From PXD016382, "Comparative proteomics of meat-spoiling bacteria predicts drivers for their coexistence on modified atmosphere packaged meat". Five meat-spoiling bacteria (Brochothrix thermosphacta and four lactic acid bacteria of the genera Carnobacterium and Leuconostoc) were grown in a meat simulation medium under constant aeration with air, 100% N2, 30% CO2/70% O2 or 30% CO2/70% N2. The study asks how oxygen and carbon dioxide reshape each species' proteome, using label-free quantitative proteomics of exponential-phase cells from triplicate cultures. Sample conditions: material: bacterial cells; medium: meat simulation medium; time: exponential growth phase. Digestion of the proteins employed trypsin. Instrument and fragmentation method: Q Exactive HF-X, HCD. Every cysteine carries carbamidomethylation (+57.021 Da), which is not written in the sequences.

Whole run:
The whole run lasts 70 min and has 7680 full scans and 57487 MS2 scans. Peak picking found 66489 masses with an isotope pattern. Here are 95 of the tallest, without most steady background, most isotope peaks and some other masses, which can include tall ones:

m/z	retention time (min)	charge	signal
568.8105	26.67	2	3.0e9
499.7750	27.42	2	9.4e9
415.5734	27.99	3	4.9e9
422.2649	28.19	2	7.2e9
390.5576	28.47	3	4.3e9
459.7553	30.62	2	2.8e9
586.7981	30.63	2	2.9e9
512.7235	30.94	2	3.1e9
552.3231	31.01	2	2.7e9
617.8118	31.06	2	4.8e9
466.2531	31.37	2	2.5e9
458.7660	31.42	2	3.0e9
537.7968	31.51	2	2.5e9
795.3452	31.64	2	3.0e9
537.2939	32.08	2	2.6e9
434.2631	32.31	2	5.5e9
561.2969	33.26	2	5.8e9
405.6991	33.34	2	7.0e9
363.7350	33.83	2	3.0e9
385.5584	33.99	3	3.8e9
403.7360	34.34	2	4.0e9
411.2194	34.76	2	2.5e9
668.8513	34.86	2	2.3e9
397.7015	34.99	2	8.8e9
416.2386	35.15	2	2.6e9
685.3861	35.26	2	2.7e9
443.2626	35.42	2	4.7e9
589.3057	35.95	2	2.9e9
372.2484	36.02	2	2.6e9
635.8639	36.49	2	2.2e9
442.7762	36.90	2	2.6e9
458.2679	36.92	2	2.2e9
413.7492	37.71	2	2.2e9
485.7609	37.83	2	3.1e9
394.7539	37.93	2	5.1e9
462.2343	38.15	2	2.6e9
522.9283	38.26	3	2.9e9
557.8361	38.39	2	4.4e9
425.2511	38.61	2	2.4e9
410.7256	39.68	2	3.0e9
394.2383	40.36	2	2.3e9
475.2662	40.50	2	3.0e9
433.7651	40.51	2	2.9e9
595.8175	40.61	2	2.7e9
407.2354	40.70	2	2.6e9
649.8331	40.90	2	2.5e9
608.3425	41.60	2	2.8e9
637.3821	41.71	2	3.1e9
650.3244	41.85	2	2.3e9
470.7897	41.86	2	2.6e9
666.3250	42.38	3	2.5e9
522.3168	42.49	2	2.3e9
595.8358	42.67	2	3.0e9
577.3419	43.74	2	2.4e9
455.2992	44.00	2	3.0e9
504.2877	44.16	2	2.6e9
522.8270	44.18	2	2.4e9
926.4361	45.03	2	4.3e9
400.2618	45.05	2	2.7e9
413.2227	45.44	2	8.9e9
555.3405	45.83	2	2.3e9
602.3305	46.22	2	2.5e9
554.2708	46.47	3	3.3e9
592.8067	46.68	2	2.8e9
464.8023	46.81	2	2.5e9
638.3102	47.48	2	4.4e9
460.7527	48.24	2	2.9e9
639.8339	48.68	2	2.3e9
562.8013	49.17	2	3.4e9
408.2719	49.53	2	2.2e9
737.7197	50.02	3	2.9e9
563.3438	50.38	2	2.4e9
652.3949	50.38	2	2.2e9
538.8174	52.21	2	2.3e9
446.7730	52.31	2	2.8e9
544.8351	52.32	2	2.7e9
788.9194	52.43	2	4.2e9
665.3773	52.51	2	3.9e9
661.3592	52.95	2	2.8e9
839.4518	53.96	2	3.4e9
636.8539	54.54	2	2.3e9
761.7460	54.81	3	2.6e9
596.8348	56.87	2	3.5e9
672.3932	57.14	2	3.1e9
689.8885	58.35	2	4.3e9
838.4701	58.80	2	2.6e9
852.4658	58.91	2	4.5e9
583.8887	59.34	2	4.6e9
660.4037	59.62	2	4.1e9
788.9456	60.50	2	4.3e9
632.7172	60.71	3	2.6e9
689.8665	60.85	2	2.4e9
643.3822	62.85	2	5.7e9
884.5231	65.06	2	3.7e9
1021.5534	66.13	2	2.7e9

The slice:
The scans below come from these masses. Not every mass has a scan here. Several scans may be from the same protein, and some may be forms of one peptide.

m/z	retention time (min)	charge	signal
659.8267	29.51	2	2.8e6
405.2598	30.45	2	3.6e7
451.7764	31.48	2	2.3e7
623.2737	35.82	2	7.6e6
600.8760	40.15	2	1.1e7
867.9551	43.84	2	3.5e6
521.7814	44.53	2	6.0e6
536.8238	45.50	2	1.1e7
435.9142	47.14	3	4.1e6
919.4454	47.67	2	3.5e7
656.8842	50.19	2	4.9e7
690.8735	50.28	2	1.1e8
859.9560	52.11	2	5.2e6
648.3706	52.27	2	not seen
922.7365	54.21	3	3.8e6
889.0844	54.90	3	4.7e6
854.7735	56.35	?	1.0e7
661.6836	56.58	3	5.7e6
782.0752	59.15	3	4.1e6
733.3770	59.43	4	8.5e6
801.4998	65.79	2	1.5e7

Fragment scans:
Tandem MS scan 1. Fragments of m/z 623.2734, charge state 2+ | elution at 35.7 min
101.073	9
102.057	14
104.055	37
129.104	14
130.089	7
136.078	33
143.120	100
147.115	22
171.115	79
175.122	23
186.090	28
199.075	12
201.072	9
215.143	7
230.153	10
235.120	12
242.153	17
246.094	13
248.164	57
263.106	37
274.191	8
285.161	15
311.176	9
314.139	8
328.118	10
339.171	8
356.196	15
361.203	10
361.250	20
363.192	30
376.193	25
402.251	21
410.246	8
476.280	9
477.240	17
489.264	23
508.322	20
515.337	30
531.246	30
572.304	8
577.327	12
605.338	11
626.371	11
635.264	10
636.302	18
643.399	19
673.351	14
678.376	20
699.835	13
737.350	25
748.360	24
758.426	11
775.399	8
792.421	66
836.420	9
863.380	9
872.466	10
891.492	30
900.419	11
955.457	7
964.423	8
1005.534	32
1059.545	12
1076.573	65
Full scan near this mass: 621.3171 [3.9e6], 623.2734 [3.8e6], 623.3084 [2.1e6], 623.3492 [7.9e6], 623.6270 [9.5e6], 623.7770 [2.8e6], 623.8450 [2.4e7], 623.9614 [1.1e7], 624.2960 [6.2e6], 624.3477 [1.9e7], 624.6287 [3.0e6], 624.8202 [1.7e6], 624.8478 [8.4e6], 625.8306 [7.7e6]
Interpretation: ESEYTM(+15.99)GAWR
Assignment confidence: 99%
Matched peaks: 104.055: Imm-M; 136.078: Imm-Y; 737.350: y(6); 489.264: y(4); 175.122: y(1); 636.302: y(5); 673.351: y(6)-CH4SO; 102.057: a(1); 199.075: b(2)-H2O; 900.419: y(7); 361.203: y(2); 328.118: b(3)-H2O; 836.420: y(7)-CH4SO; 572.304: y(5)-CH4SO
Likely interfering peptide: AVANVNTTISEK, charge 2, m/z 623.84; its peaks: 147.115: y(1); 171.115: b(2); 242.153: b(3); 356.196: b(4); 363.192: y(3); 476.280: y(4); 577.327: y(5); 678.376: y(6); 792.421: y(7); 891.492: y(8); 1005.534: y(9); 1076.573: y(10)

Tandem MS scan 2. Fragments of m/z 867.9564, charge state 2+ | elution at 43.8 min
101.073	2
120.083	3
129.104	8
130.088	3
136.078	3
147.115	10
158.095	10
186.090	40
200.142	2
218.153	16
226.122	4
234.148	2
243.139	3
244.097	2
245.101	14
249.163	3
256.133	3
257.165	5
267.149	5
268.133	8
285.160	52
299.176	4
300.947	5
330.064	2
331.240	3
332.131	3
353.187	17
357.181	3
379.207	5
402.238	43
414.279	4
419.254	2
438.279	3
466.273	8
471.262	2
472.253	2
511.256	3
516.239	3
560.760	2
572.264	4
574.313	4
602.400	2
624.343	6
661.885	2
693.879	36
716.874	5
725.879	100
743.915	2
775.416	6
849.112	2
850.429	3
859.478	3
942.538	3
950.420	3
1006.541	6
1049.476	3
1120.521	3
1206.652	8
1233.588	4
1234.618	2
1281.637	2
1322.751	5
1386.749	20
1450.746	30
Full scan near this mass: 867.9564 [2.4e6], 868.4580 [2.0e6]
Interpretation: NAVPM(+15.99)SIM(+15.99)EQTVAIAK
Assignment confidence: 99%
Matched peaks: 725.879: y(13)++; 285.160: b(3); 186.090: b(2); 693.879: y(13)-CH4SO++; 1450.746: y(13); 1386.749: y(13)-CH4SO; 218.153: y(2); 245.101: internal PM(+15.99); 147.115: y(1); 158.095: a(2); 268.133: b(3)-NH3; 1206.652: y(11); 129.104: y(1)-H2O; 1006.541: y(9); 775.416: y(14)++; 267.149: b(3)-H2O; 716.874: y(13)-H2O++; 257.165: a(3); 331.240: y(3); 332.131: internal PM(+15.99)S; 130.088: y(1)-NH3; 942.538: y(9)-CH4SO; 101.073: Imm-Q; 602.400: y(6); 200.142: y(2)-H2O

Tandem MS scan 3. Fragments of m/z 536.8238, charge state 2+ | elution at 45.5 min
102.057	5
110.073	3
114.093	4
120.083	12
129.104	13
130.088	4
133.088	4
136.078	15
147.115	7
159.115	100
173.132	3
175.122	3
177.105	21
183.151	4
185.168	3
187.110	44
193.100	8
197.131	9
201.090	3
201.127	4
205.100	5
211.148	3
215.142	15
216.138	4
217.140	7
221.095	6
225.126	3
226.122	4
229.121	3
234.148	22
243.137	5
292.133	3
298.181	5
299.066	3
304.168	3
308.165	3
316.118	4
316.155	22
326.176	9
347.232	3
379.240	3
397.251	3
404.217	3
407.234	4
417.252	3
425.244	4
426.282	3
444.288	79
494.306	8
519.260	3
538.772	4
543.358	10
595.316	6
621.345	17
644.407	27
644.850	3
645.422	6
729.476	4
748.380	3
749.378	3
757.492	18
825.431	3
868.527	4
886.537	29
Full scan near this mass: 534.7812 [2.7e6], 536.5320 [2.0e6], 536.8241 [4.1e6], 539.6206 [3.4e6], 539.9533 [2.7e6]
Interpretation: SVEITVPISK
Assignment confidence: 99%
Matched peaks: 159.115: a(2); 444.288: y(4); 187.110: b(2); 886.537: y(8); 644.407: y(6); 234.148: y(2); 316.155: b(3); 757.492: y(7); 215.142: internal IT; 129.104: y(1)-H2O; 543.358: y(5); 197.131: internal VP; 147.115: y(1); 298.181: internal TVP; 243.137: internal EI; 102.057: Imm-E; 130.088: y(1)-NH3; 868.527: y(8)-H2O; 201.127: internal TV; 183.151: internal PI-CO; 216.138: y(2)-H2O; 347.232: y(3); 211.148: internal PI; 173.132: internal TV-CO; 229.121: internal VE; 225.126: internal EI-H2O; 397.251: internal VPIS

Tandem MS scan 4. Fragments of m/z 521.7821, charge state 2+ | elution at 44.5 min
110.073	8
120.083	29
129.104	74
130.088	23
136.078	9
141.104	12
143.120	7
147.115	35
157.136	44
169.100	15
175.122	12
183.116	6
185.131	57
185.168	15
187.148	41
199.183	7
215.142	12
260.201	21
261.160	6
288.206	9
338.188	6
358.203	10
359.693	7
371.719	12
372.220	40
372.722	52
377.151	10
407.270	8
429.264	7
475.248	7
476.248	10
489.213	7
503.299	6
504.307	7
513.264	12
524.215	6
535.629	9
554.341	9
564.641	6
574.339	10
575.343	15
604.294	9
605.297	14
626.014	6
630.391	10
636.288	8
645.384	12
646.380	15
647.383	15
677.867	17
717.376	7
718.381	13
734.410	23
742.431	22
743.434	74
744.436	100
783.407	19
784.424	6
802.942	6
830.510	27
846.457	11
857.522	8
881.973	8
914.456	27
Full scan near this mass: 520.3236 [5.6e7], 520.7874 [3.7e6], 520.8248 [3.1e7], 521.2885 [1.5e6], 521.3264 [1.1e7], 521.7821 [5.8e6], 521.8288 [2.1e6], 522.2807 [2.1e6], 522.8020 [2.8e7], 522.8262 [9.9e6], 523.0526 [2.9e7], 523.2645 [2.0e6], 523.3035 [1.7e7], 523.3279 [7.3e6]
Interpretation: KMNDFFLK
Assignment confidence: 99%
Matched peaks: 129.104: y(1)-H2O; 147.115: y(1); 120.083: Imm-F; 914.456: y(7); 130.088: y(1)-NH3; 260.201: y(2); 783.407: y(6); 513.264: precursor-NH3++; 554.341: y(4); 407.270: y(3); 636.288: b(5); 489.213: b(4)

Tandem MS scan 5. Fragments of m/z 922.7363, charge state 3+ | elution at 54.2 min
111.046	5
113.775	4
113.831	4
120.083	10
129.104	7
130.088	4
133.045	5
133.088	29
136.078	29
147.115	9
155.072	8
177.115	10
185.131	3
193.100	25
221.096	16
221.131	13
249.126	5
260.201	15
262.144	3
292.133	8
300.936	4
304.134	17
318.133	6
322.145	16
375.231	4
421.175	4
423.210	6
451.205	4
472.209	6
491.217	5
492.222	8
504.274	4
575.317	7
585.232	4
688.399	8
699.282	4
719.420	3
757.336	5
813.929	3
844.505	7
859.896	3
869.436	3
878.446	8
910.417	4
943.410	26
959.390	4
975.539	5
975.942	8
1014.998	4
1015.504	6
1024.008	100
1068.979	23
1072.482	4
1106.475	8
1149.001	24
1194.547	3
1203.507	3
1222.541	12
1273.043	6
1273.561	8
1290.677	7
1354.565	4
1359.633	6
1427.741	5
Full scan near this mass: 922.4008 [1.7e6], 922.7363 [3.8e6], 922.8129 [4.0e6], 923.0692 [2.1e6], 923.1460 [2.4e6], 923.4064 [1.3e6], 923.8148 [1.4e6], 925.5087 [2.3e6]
Interpretation: GYTFCGEMTRPEMVYPFNCYDK at M+1
Assignment confidence: 99%
Matched peaks: 136.078: Imm-Y; 943.410: y(7); 193.100: a(2); 1149.001: y(18)++; 1068.979: y(17)++; 304.134: b(3)-H2O; 322.145: b(3); 221.096: b(2); 221.131: internal TF-CO; 1222.541: y(19)++; 120.083: Imm-F; 147.115: y(1); 1106.475: y(8); 975.942: y(15)++; 129.104: y(1)-H2O; 472.209: y(7)++; 1273.043: y(20)++; 133.045: Imm-C(cam); 249.126: internal TF; 451.205: b(4)-H2O; 130.088: y(1)-NH3; 910.417: y(14)++; 699.282: y(5); 859.896: y(13)++; 262.144: y(2); 1203.507: b(10)

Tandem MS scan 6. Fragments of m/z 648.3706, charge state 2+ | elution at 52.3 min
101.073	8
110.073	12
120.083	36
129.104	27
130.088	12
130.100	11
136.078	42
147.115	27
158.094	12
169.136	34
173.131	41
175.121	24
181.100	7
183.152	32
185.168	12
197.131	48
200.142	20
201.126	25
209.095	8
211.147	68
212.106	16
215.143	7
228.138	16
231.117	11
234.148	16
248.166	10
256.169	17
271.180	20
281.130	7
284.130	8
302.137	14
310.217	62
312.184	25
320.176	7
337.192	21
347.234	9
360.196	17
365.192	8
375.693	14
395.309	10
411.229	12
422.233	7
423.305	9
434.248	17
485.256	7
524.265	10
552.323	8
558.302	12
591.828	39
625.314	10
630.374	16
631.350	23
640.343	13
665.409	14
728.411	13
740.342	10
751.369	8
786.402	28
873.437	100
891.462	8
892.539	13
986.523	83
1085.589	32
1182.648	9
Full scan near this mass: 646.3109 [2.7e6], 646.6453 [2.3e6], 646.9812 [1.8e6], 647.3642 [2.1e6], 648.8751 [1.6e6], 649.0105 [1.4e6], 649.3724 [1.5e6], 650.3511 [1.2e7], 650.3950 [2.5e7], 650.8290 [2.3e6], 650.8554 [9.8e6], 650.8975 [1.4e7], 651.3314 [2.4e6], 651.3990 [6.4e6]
Interpretation: LPVISCN(-17.03)GALIR
Assignment confidence: 65%
Alternative assignments: other [35%]
Matched peaks: 873.437: y(8); 986.523: y(9); 211.147: b(2); 310.217: b(3); 591.828: y(11)++; 1085.589: y(10); 183.152: a(2); 786.402: y(7); 175.121: y(1); 271.180: y(2)-NH3; 158.094: y(1)-NH3; 395.309: a(4); 423.305: b(4); 1182.648: y(11); 485.256: y(9)-NH3++

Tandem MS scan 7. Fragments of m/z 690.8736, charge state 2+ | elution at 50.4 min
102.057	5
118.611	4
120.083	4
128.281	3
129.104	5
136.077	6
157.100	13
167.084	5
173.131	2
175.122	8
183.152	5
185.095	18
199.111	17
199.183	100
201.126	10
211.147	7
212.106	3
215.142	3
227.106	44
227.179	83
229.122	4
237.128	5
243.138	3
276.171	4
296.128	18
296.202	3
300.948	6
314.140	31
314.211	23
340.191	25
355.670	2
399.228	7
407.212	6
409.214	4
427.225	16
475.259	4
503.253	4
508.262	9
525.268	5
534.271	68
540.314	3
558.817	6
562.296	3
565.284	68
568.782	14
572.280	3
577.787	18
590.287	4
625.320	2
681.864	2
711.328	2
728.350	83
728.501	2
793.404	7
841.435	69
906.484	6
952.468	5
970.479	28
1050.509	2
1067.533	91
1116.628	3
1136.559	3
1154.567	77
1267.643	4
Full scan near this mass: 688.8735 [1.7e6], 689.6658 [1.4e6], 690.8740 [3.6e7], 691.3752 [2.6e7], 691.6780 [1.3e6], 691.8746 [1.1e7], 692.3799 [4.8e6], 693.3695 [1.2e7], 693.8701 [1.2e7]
Interpretation: LLSPELYGTMTR
Assignment confidence: 99%
Matched peaks: 199.183: a(2); 1067.533: y(9); 728.350: y(6); 227.179: b(2); 1154.567: y(10); 841.435: y(7); 565.284: y(5); 534.271: y(9)++; 227.106: internal PE; 314.140: internal SPE; 970.479: y(8); 340.191: internal PEL; 314.211: b(3); 577.787: y(10)++; 185.095: internal SP; 296.128: internal SPE-H2O; 199.111: internal PE-CO; 427.225: internal LSPE; 568.782: y(10)-H2O++; 157.100: internal SP-CO; 201.126: internal LS; 508.262: y(4); 175.122: y(1); 407.212: y(3); 136.077: Imm-Y; 525.268: y(9)-H2O++; 167.084: internal SP-H2O; 952.468: y(8)-H2O; 102.057: Imm-E; 276.171: y(2); 1267.643: y(11); 503.253: internal PELY; 215.142: internal EL-CO; 296.202: b(3)-H2O; 1136.559: y(10)-H2O; 243.138: internal EL; 540.314: b(5); 681.864: precursor-H2O++; 173.131: internal LS-CO; 1050.509: y(9)-NH3; 625.320: y(11)-H2O++; 355.670: y(6)-H2O++; 711.328: y(6)-NH3

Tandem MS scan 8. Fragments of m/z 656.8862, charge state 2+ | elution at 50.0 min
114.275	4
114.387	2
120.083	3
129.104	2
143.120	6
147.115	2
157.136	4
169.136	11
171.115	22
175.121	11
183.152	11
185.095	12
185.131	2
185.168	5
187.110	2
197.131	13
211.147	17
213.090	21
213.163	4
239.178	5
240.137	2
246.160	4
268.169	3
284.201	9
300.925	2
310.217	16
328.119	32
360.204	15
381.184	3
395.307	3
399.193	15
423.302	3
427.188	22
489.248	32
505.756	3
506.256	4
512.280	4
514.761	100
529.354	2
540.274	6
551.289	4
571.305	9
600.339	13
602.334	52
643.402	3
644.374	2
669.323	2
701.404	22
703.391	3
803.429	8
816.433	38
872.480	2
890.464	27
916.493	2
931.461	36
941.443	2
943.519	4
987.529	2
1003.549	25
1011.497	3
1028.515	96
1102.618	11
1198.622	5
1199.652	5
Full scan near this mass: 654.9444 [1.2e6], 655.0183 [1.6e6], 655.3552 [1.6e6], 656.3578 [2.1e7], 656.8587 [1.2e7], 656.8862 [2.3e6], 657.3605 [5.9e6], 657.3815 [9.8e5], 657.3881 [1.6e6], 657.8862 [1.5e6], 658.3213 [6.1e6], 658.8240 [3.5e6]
Interpretation: LPVISCNGALIR
Assignment confidence: 99%
Matched peaks: 890.464: y(8); 1003.549: y(9); 211.147: b(2); 310.217: b(3); 600.339: y(11)++; 175.121: y(1); 183.152: a(2); 1102.618: y(10); 803.429: y(7); 643.402: y(6); 395.307: a(4); 423.302: b(4); 529.354: y(5)
Likely interfering peptide: LGLPDDVIENAR, charge 2, m/z 656.36; its peaks: 171.115: b(2); 246.160: y(2); 284.201: b(3); 360.204: y(3); 489.248: y(4); 602.334: y(5); 701.404: y(6); 816.433: y(7); 931.461: y(8); 1028.515: y(9); 1198.622: y(11)

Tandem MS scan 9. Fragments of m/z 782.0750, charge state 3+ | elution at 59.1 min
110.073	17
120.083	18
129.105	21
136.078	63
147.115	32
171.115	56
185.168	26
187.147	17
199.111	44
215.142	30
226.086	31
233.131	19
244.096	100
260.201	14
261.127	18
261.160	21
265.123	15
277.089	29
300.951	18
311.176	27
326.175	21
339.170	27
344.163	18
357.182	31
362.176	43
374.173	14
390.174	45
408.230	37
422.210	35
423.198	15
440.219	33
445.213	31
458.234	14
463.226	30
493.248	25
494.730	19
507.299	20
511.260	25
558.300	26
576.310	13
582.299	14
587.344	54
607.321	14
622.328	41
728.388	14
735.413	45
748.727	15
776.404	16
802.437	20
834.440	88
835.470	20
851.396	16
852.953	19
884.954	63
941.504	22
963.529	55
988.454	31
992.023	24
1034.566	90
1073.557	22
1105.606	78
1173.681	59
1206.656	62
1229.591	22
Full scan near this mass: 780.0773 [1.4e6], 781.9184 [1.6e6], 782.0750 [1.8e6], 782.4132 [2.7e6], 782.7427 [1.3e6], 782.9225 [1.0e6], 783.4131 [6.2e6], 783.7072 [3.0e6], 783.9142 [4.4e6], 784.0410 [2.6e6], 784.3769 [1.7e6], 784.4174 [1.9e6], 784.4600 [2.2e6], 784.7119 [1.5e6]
Interpretation: TPYTITPDILGALHEDEAM(+15.99)LK
Assignment confidence: 99%
Matched peaks: 136.078: Imm-Y; 884.954: y(16)++; 171.115: a(2); 199.111: b(2); 362.176: b(3); 147.115: y(1); 445.213: b(4)-H2O; 988.454: y(8); 463.226: b(4); 558.300: b(5)-H2O; 992.023: y(18)++; 941.504: y(17)++; 1229.591: y(11); 1073.557: y(19)++; 326.175: internal PDI; 129.105: y(1)-H2O; 494.730: y(8)++; 852.953: y(16)-CH4SO++; 344.163: b(3)-H2O; 110.073: Imm-H; 776.404: precursor-NH3+++; 851.396: y(7); 728.388: y(13)++; 260.201: y(2); 607.321: y(5); 576.310: b(5)
Likely interfering peptide: ENLTAAEVIDVFNK, charge 2, m/z 781.92; its peaks: 244.096: b(2); 261.160: y(2); 357.182: b(3); 408.230: y(3); 458.234: b(4); 507.299: y(4); 622.328: y(5); 735.413: y(6); 963.529: y(8); 1034.566: y(9); 1105.606: y(10); 1206.656: y(11)

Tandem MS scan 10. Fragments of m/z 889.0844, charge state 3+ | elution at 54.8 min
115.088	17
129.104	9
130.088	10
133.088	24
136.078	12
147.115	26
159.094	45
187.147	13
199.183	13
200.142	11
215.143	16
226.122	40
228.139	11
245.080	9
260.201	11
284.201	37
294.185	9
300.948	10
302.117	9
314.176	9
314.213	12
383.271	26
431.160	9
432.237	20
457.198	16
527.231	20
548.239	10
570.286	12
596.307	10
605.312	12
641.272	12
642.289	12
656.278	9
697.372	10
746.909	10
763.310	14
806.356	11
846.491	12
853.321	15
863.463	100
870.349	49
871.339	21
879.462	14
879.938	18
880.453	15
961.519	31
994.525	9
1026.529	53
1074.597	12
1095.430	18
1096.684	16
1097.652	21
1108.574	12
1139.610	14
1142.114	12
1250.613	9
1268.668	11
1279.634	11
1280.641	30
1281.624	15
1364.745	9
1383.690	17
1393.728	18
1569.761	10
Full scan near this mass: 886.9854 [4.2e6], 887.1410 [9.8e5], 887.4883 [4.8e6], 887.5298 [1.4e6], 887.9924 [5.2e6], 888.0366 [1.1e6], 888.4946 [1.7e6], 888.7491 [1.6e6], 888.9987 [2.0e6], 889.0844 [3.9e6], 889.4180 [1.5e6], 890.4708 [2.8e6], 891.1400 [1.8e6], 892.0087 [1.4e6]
Interpretation: VM(+15.99)HEENNPQWDELYPTEEIFK at M+1
Assignment confidence: 85%
Alternative assignments: VMH(+15.99)EENNPQWDELYPTEEIFK at M+1 [5%]
The peaks do not settle the modification site.
Matched peaks under the best match: 863.463: y(7); 1026.529: y(8); 870.349: b(7); 159.094: Imm-W; 147.115: y(1); 527.231: internal PQWD; 432.237: y(7)++; 1383.690: y(11); 457.198: internal PTEE; 853.321: b(7)-NH3; 763.310: b(12)++; 1139.610: y(9); 570.286: internal PTEEI; 641.272: b(10)++; 136.078: Imm-Y; 1268.668: y(10); 806.356: b(7)-CH4SO; 1569.761: y(12); 130.088: y(1)-NH3; 548.239: b(9)++; 431.160: internal WDE; 656.278: internal PQWDE; 129.104: y(1)-H2O; 294.185: y(2)

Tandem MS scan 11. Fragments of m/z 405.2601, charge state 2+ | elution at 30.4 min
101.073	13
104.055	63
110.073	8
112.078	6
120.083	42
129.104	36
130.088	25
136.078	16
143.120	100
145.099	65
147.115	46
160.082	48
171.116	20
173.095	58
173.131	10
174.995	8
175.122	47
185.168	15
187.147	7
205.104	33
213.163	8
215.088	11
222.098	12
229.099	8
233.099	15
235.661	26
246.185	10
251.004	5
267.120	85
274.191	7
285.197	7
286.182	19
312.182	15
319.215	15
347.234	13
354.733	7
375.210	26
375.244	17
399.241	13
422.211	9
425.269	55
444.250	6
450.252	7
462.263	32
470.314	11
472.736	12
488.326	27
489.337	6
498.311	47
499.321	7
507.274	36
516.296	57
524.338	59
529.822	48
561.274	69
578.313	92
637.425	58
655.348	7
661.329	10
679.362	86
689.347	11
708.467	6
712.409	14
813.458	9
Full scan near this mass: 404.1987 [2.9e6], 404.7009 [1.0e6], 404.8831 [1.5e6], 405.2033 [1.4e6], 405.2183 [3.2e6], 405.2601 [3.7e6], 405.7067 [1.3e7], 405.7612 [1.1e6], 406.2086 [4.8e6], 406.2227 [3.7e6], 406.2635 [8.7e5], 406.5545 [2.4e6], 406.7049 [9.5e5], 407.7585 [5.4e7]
Interpretation: TALVIHR
Assignment confidence: 99%
Matched peaks: 145.099: a(2); 524.338: y(4); 173.095: b(2); 637.425: y(5); 425.269: y(3); 175.122: y(1); 286.182: b(3); 319.215: y(5)++; 312.182: y(2); 110.073: Imm-H; 354.733: y(6)++; 708.467: y(6)

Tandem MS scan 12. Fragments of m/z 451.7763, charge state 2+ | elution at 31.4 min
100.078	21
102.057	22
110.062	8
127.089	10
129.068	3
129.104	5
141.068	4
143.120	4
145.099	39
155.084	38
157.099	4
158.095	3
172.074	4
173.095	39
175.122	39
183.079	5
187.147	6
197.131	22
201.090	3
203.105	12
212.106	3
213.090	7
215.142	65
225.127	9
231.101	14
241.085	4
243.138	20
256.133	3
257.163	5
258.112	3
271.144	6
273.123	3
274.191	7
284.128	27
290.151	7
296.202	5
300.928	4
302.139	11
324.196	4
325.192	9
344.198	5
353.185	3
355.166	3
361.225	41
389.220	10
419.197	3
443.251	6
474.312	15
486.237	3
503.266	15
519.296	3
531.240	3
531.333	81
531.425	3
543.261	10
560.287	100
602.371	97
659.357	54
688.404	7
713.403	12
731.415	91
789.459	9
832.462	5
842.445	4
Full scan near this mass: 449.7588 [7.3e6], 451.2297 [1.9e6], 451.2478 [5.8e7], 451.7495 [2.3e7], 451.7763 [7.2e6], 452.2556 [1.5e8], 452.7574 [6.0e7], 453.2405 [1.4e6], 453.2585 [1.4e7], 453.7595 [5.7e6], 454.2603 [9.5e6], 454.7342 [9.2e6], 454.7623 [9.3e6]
Interpretation: ITNVQLSK
Assignment confidence: 80%
Alternative assignments: other [20%]
Matched peaks: 215.142: b(2); 197.131: b(2)-H2O; 789.459: y(7); 688.404: y(6); 443.251: precursor-NH3++; 187.147: a(2); 129.104: y(1)-H2O

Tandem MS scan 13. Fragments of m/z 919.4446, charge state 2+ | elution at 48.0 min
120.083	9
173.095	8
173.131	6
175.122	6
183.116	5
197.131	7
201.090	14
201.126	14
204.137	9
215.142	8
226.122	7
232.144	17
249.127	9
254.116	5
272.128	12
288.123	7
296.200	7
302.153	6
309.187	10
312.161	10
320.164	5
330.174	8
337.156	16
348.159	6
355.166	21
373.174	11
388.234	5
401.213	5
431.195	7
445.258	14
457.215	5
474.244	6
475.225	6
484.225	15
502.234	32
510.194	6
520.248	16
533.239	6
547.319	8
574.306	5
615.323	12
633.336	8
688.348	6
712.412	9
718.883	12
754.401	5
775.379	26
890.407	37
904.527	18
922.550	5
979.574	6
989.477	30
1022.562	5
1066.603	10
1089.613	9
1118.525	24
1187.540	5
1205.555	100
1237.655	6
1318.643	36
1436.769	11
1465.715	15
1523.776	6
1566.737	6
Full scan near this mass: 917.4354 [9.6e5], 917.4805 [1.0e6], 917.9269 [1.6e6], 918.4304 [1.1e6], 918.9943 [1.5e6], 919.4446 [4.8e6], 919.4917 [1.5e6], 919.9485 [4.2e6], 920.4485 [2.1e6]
Interpretation: EAATFISEVDSNEGGVGR
Assignment confidence: 99%
Matched peaks: 1205.555: y(12); 890.407: y(9); 1318.643: y(13); 502.234: b(5)-H2O; 989.477: y(10); 775.379: y(8); 1118.525: y(11); 355.166: b(4)-H2O; 232.144: y(2); 520.248: b(5); 1465.715: y(14); 201.126: internal IS; 445.258: y(5); 201.090: b(2); 615.323: b(6)-H2O; 272.128: b(3); 373.174: b(4); 249.127: internal TF; 120.083: Imm-F; 173.095: a(2); 633.336: b(6); 688.348: y(7); 175.122: y(1); 302.153: internal ATF-H2O; 173.131: internal IS-CO; 320.164: internal ATF; 574.306: y(6); 183.116: internal IS-H2O; 388.234: y(4); 254.116: b(3)-H2O; 1187.540: y(12)-H2O

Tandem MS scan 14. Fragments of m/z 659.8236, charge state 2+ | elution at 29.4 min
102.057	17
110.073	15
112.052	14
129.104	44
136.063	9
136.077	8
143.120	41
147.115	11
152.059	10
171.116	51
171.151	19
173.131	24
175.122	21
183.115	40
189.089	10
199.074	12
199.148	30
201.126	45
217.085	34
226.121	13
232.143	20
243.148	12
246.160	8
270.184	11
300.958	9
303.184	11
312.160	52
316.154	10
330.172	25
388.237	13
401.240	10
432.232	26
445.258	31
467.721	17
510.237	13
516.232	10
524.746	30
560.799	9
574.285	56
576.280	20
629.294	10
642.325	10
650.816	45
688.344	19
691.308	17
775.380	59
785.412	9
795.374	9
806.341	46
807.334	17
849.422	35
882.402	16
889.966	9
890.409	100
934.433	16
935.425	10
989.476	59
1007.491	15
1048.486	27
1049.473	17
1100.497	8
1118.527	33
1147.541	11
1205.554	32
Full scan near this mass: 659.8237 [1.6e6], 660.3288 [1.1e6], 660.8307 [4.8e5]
Relative to scan 13, this peptide measures about 519.24 Da lighter. Recurring here: that scan's y(4), y(5), y(7), y(8), y(9), y(10), y(11) and y(12).
Interpretation: ISEVDSNEGGVGR
Assignment confidence: 99%
Matched peaks: 890.409: y(9); 989.476: y(10); 775.380: y(8); 312.160: b(3)-H2O; 650.816: precursor-H2O++; 201.126: b(2); 183.115: b(2)-H2O; 217.085: internal SE; 1118.527: y(11); 1205.554: y(12); 445.258: y(5); 330.172: b(3); 173.131: a(2); 175.122: y(1); 232.143: y(2); 688.344: y(7); 102.057: Imm-E; 388.237: y(4); 199.074: internal SE-H2O; 189.089: internal SE-CO; 316.154: internal SEV

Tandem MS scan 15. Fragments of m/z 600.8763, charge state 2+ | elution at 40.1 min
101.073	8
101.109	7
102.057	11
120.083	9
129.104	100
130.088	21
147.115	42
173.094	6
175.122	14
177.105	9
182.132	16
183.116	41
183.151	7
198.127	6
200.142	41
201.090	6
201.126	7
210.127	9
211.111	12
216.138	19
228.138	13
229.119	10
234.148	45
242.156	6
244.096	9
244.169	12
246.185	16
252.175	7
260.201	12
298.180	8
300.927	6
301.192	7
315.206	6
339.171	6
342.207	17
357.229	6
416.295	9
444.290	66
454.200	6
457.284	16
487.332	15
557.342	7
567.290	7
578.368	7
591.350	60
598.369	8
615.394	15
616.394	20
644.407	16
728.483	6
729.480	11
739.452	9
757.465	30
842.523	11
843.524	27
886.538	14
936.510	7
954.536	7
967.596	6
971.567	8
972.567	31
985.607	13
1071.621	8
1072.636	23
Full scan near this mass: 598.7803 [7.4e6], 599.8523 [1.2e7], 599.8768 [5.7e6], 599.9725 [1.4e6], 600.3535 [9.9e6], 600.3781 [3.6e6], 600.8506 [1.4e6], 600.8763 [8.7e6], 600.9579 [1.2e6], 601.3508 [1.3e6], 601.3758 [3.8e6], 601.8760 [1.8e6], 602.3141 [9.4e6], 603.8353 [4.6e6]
Compared with scan 3, this peptide measures about 128.11 Da heavier. Shared peaks include scan 3's y(1), y(2), y(4), y(6) and y(8).
Interpretation: KSVEITVPISK
Assignment confidence: 90%
Matched peaks: 129.104: y(1)-H2O; 444.290: y(4); 234.148: y(2); 147.115: y(1); 1072.636: y(10); 130.088: y(1)-NH3; 216.138: b(2); 342.207: internal VEI; 644.407: y(6); 886.538: y(8); 985.607: y(9); 102.057: Imm-E; 739.452: b(7)-H2O; 298.180: b(3)-NH3; 557.342: b(5); 101.109: a(1); 967.596: b(9); 315.206: b(3); 198.127: b(2)-H2O

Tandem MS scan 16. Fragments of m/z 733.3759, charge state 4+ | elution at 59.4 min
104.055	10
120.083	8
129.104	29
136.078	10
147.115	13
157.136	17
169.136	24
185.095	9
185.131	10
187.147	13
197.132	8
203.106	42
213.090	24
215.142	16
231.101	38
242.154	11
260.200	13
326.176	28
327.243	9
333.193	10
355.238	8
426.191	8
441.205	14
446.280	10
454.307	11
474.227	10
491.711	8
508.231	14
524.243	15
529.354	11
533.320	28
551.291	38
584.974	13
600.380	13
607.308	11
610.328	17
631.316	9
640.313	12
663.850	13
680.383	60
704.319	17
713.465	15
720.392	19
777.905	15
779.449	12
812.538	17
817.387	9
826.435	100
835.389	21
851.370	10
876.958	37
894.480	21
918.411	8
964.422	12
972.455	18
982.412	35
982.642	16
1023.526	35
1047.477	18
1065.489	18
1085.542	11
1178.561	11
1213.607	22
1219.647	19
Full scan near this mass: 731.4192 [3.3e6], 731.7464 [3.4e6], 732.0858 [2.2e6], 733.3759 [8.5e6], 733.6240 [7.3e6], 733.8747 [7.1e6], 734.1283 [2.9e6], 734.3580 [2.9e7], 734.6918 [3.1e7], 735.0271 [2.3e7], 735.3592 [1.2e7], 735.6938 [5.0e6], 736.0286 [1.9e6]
Interpretation: TEDEKTPYTITPDILGALHEDEAMLK
Assignment confidence: 99%
Matched peaks: 826.435: y(15)++; 203.106: a(2); 231.101: b(2); 551.291: y(15)+++; 876.958: y(16)++; 129.104: y(1)-H2O; 326.176: internal PDI; 213.090: b(2)-H2O; 1213.607: y(11); 1219.647: y(22)-H2O++; 720.392: y(13)++; 972.455: y(8); 1065.489: b(9); 1047.477: b(9)-H2O; 704.319: b(6); 157.136: internal AL-CO; 215.142: internal TI; 777.905: y(14)++; 524.243: b(9)-H2O++; 663.850: y(12)++; 584.974: y(16)+++; 147.115: y(1); 187.147: internal TI-CO; 260.200: y(2); 640.313: b(11)++; 242.154: internal LGA; 1085.542: y(9); 607.308: y(11)++; 185.131: internal AL; 474.227: internal DEKT; 104.055: Imm-M; 136.078: Imm-Y; 631.316: b(11)-H2O++; 817.387: y(7)-H2O; 197.132: internal TI-H2O; 355.238: internal ILGA

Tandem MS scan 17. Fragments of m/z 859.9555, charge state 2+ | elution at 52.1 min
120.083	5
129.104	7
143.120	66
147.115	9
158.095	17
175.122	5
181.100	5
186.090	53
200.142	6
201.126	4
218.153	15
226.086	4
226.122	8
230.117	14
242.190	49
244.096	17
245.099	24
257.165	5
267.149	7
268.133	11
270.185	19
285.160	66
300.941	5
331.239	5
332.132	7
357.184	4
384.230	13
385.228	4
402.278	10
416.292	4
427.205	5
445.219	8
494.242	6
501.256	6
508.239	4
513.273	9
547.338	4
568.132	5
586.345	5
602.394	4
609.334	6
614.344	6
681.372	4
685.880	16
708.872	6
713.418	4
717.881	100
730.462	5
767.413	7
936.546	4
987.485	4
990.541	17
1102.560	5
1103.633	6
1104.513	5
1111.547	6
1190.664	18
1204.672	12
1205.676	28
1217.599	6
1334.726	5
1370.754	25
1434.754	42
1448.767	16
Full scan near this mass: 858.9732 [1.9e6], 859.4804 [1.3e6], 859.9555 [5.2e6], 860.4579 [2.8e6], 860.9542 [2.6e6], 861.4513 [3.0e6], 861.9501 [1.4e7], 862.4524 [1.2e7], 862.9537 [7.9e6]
Against scan 2, this peptide measures about 16.00 Da lighter. Recurring here: that scan's b(2), b(3), y(1), y(2), y(3) and y(6). Moved by the same mass, divided by the ion's charge: that scan's y(9) to 990.541, y(11) to 1190.664, y(13) to 1434.754, y(13)++ to 717.881, y(14)++ to 767.413.
Interpretation: NAVPM(+15.99)SIMEQTVAIAK
Assignment confidence: 99%
Matched peaks: 717.881: y(13)++; 285.160: b(3); 186.090: b(2); 1434.754: y(13); 1370.754: y(13)-CH4SO; 245.099: internal PM(+15.99); 1190.664: y(11); 158.095: a(2); 990.541: y(9); 685.880: y(13)-CH4SO++; 218.153: y(2); 230.117: internal QT; 268.133: b(3)-NH3; 402.278: y(4); 147.115: y(1); 445.219: internal PM(+15.99)SI; 332.132: internal PM(+15.99)S; 767.413: y(14)++; 267.149: b(3)-H2O; 129.104: y(1)-H2O; 708.872: y(13)-H2O++; 1103.633: y(10); 200.142: y(2)-H2O; 257.165: a(3); 331.239: y(3); 730.462: y(7); 201.126: y(2)-NH3; 602.394: y(6)

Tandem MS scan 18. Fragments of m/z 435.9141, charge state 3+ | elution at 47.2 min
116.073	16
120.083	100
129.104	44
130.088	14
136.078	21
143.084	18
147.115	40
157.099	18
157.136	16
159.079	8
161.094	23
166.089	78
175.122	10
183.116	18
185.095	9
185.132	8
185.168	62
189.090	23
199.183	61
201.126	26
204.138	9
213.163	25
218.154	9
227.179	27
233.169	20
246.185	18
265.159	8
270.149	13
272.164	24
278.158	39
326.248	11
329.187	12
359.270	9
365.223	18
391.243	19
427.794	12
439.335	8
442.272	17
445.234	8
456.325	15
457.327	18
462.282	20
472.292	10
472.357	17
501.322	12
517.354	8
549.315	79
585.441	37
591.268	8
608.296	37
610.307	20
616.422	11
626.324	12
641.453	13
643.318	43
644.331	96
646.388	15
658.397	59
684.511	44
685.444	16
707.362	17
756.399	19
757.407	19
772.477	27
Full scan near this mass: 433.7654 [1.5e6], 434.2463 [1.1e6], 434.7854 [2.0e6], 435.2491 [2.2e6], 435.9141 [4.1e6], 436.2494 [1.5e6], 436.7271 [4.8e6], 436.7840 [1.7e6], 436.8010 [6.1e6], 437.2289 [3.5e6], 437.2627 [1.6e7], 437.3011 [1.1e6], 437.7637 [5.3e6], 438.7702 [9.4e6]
Interpretation: KAELSDISAIMK
Assignment confidence: 99%
Matched peaks: 644.331: b(6); 549.315: y(5); 129.104: y(1)-H2O; 147.115: y(1); 278.158: y(2); 272.164: internal ISA; 462.282: y(4); 391.243: y(3); 183.116: b(2)-NH3; 442.272: b(4); 130.088: y(1)-NH3; 626.324: b(6)-H2O; 329.187: b(3); 265.159: b(5)++
Likely interfering peptide: STVILIVK, charge 2, m/z 436.80; its peaks: 189.090: b(2); 246.185: y(2); 359.270: y(3); 472.357: y(4); 585.441: y(5); 684.511: y(6)

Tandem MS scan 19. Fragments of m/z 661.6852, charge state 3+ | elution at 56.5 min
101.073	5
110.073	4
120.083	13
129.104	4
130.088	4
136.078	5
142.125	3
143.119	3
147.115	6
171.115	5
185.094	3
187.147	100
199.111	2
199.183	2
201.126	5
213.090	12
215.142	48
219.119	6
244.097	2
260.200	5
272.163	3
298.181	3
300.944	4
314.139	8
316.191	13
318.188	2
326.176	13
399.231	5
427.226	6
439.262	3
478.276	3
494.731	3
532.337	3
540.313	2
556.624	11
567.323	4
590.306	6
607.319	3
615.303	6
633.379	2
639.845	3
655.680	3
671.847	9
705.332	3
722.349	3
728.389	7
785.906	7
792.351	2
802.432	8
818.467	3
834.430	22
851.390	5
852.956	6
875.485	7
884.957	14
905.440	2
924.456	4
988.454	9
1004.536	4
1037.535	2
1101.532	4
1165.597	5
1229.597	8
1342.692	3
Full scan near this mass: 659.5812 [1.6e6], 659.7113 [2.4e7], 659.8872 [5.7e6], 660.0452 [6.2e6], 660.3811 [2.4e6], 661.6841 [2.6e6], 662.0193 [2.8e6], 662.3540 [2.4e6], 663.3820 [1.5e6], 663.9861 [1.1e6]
Relative to scan 9, the neutral mass is about 361.17 Da lighter. The peaks in common include scan 9's y(2), y(5), y(7), y(8), y(8)++, y(11), y(13)++ and y(16)++. Shifted by that mass: that scan's b(5) to 215.142 (b(2) here).
Interpretation: TITPDILGALHEDEAM(+15.99)LK
Assignment confidence: 99%
Matched peaks: 187.147: a(2); 215.142: b(2); 834.430: y(15)++; 884.957: y(16)++; 316.191: b(3); 326.176: internal PDI; 213.090: internal PD; 556.624: y(15)+++; 671.847: y(12)++; 988.454: y(8); 802.432: y(15)-CH4SO++; 1229.597: y(11); 314.139: internal TPD; 728.389: y(13)++; 785.906: y(14)++; 590.306: y(16)+++; 852.956: y(16)-CH4SO++; 615.303: y(11)++; 427.226: internal ITPD; 147.115: y(1); 851.390: y(7); 171.115: internal LG; 1165.597: y(11)-CH4SO; 260.200: y(2); 399.231: internal DILG; 129.104: y(1)-H2O; 110.073: Imm-H; 130.088: y(1)-NH3; 567.323: internal PDILGA; 1101.532: y(9); 924.456: y(8)-CH4SO; 494.731: y(8)++; 655.680: precursor-H2O+++; 722.349: y(6); 143.119: internal LG-CO; 478.276: y(4); 1342.692: y(12); 439.262: internal PDIL; 298.181: b(3)-H2O; 607.319: y(5); 185.094: internal PD-CO; 639.845: y(12)-CH4SO++; 1037.535: y(9)-CH4SO; 199.111: internal TP

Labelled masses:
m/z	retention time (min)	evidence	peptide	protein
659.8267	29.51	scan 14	ISEVDSNEGGVGR	Cof-type HAD-IIB family hydrolase (A0A1D2LPH8)
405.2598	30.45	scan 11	TALVIHR	GNAT family N-acetyltransferase (A0A1D2K000)
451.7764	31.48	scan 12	ITNVQLSK (uncertain)	CdaA regulatory protein CdaR (A0A1D2L2N7), if the peptide is right
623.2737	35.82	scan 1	ESEYTM(+15.99)GAWR	GNAT family N-acetyltransferase (A0A1D2K000)
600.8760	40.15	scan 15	KSVEITVPISK	CdaA regulatory protein CdaR (A0A1D2L2N7)
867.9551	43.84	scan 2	NAVPM(+15.99)SIM(+15.99)EQTVAIAK	Cof-type HAD-IIB family hydrolase (A0A1D2LPH8)
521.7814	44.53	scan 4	KMNDFFLK	GNAT family N-acetyltransferase (A0A1D2K000)
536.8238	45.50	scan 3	SVEITVPISK	CdaA regulatory protein CdaR (A0A1D2L2N7)
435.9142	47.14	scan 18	KAELSDISAIMK	GNAT family N-acetyltransferase (A0A1D2K000)
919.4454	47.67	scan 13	EAATFISEVDSNEGGVGR	Cof-type HAD-IIB family hydrolase (A0A1D2LPH8)
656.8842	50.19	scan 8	LPVISCNGALIR	Cof-type HAD-IIB family hydrolase (A0A1D2LPH8)
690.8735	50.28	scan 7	LLSPELYGTMTR	Cof-type HAD-IIB family hydrolase (A0A1D2LPH8)
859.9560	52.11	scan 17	NAVPM(+15.99)SIMEQTVAIAK	Cof-type HAD-IIB family hydrolase (A0A1D2LPH8)
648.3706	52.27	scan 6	LPVISCN(-17.03)GALIR (uncertain)	Cof-type HAD-IIB family hydrolase (A0A1D2LPH8), if the peptide is right
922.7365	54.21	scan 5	GYTFCGEMTRPEMVYPFNCYDK at M+1	GNAT family N-acetyltransferase (A0A1D2K000)
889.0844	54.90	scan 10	VM(+15.99)HEENNPQWDELYPTEEIFK at M+1 (site uncertain)	GNAT family N-acetyltransferase (A0A1D2K000)
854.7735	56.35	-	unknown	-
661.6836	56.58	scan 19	TITPDILGALHEDEAM(+15.99)LK	Cof-type HAD-IIB family hydrolase (A0A1D2LPH8)
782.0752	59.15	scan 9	TPYTITPDILGALHEDEAM(+15.99)LK	Cof-type HAD-IIB family hydrolase (A0A1D2LPH8)
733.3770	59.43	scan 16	TEDEKTPYTITPDILGALHEDEAMLK	Cof-type HAD-IIB family hydrolase (A0A1D2LPH8)
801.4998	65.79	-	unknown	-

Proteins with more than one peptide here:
- Scans 1, 4, 5, 10, 11 and 18: 6 peptides of GNAT family N-acetyltransferase (BTBSAS_10190, A0A1D2K000). These scans cover residues 4-15, 23-43, 71-80, 84-90, 132-139 and 141-162 of its 164 residues.
- Scans 2, 7, 8, 9, 13, 14, 16, 17 and 19: 8 peptides of Cof-type HAD-IIB family hydrolase (BTBSAS_90003, A0A1D2LPH8). These scans cover residues 64-75, 86-101, 115-126, 136-161 and 252-269 of its 277 residues. Scan 6 may belong here too.
- Scans 3 and 15: 2 peptides of CdaA regulatory protein CdaR (CNY62_03630, A0A1D2L2N7). These scans cover residues 221-231 of its 377 residues. Scan 12 may belong here too.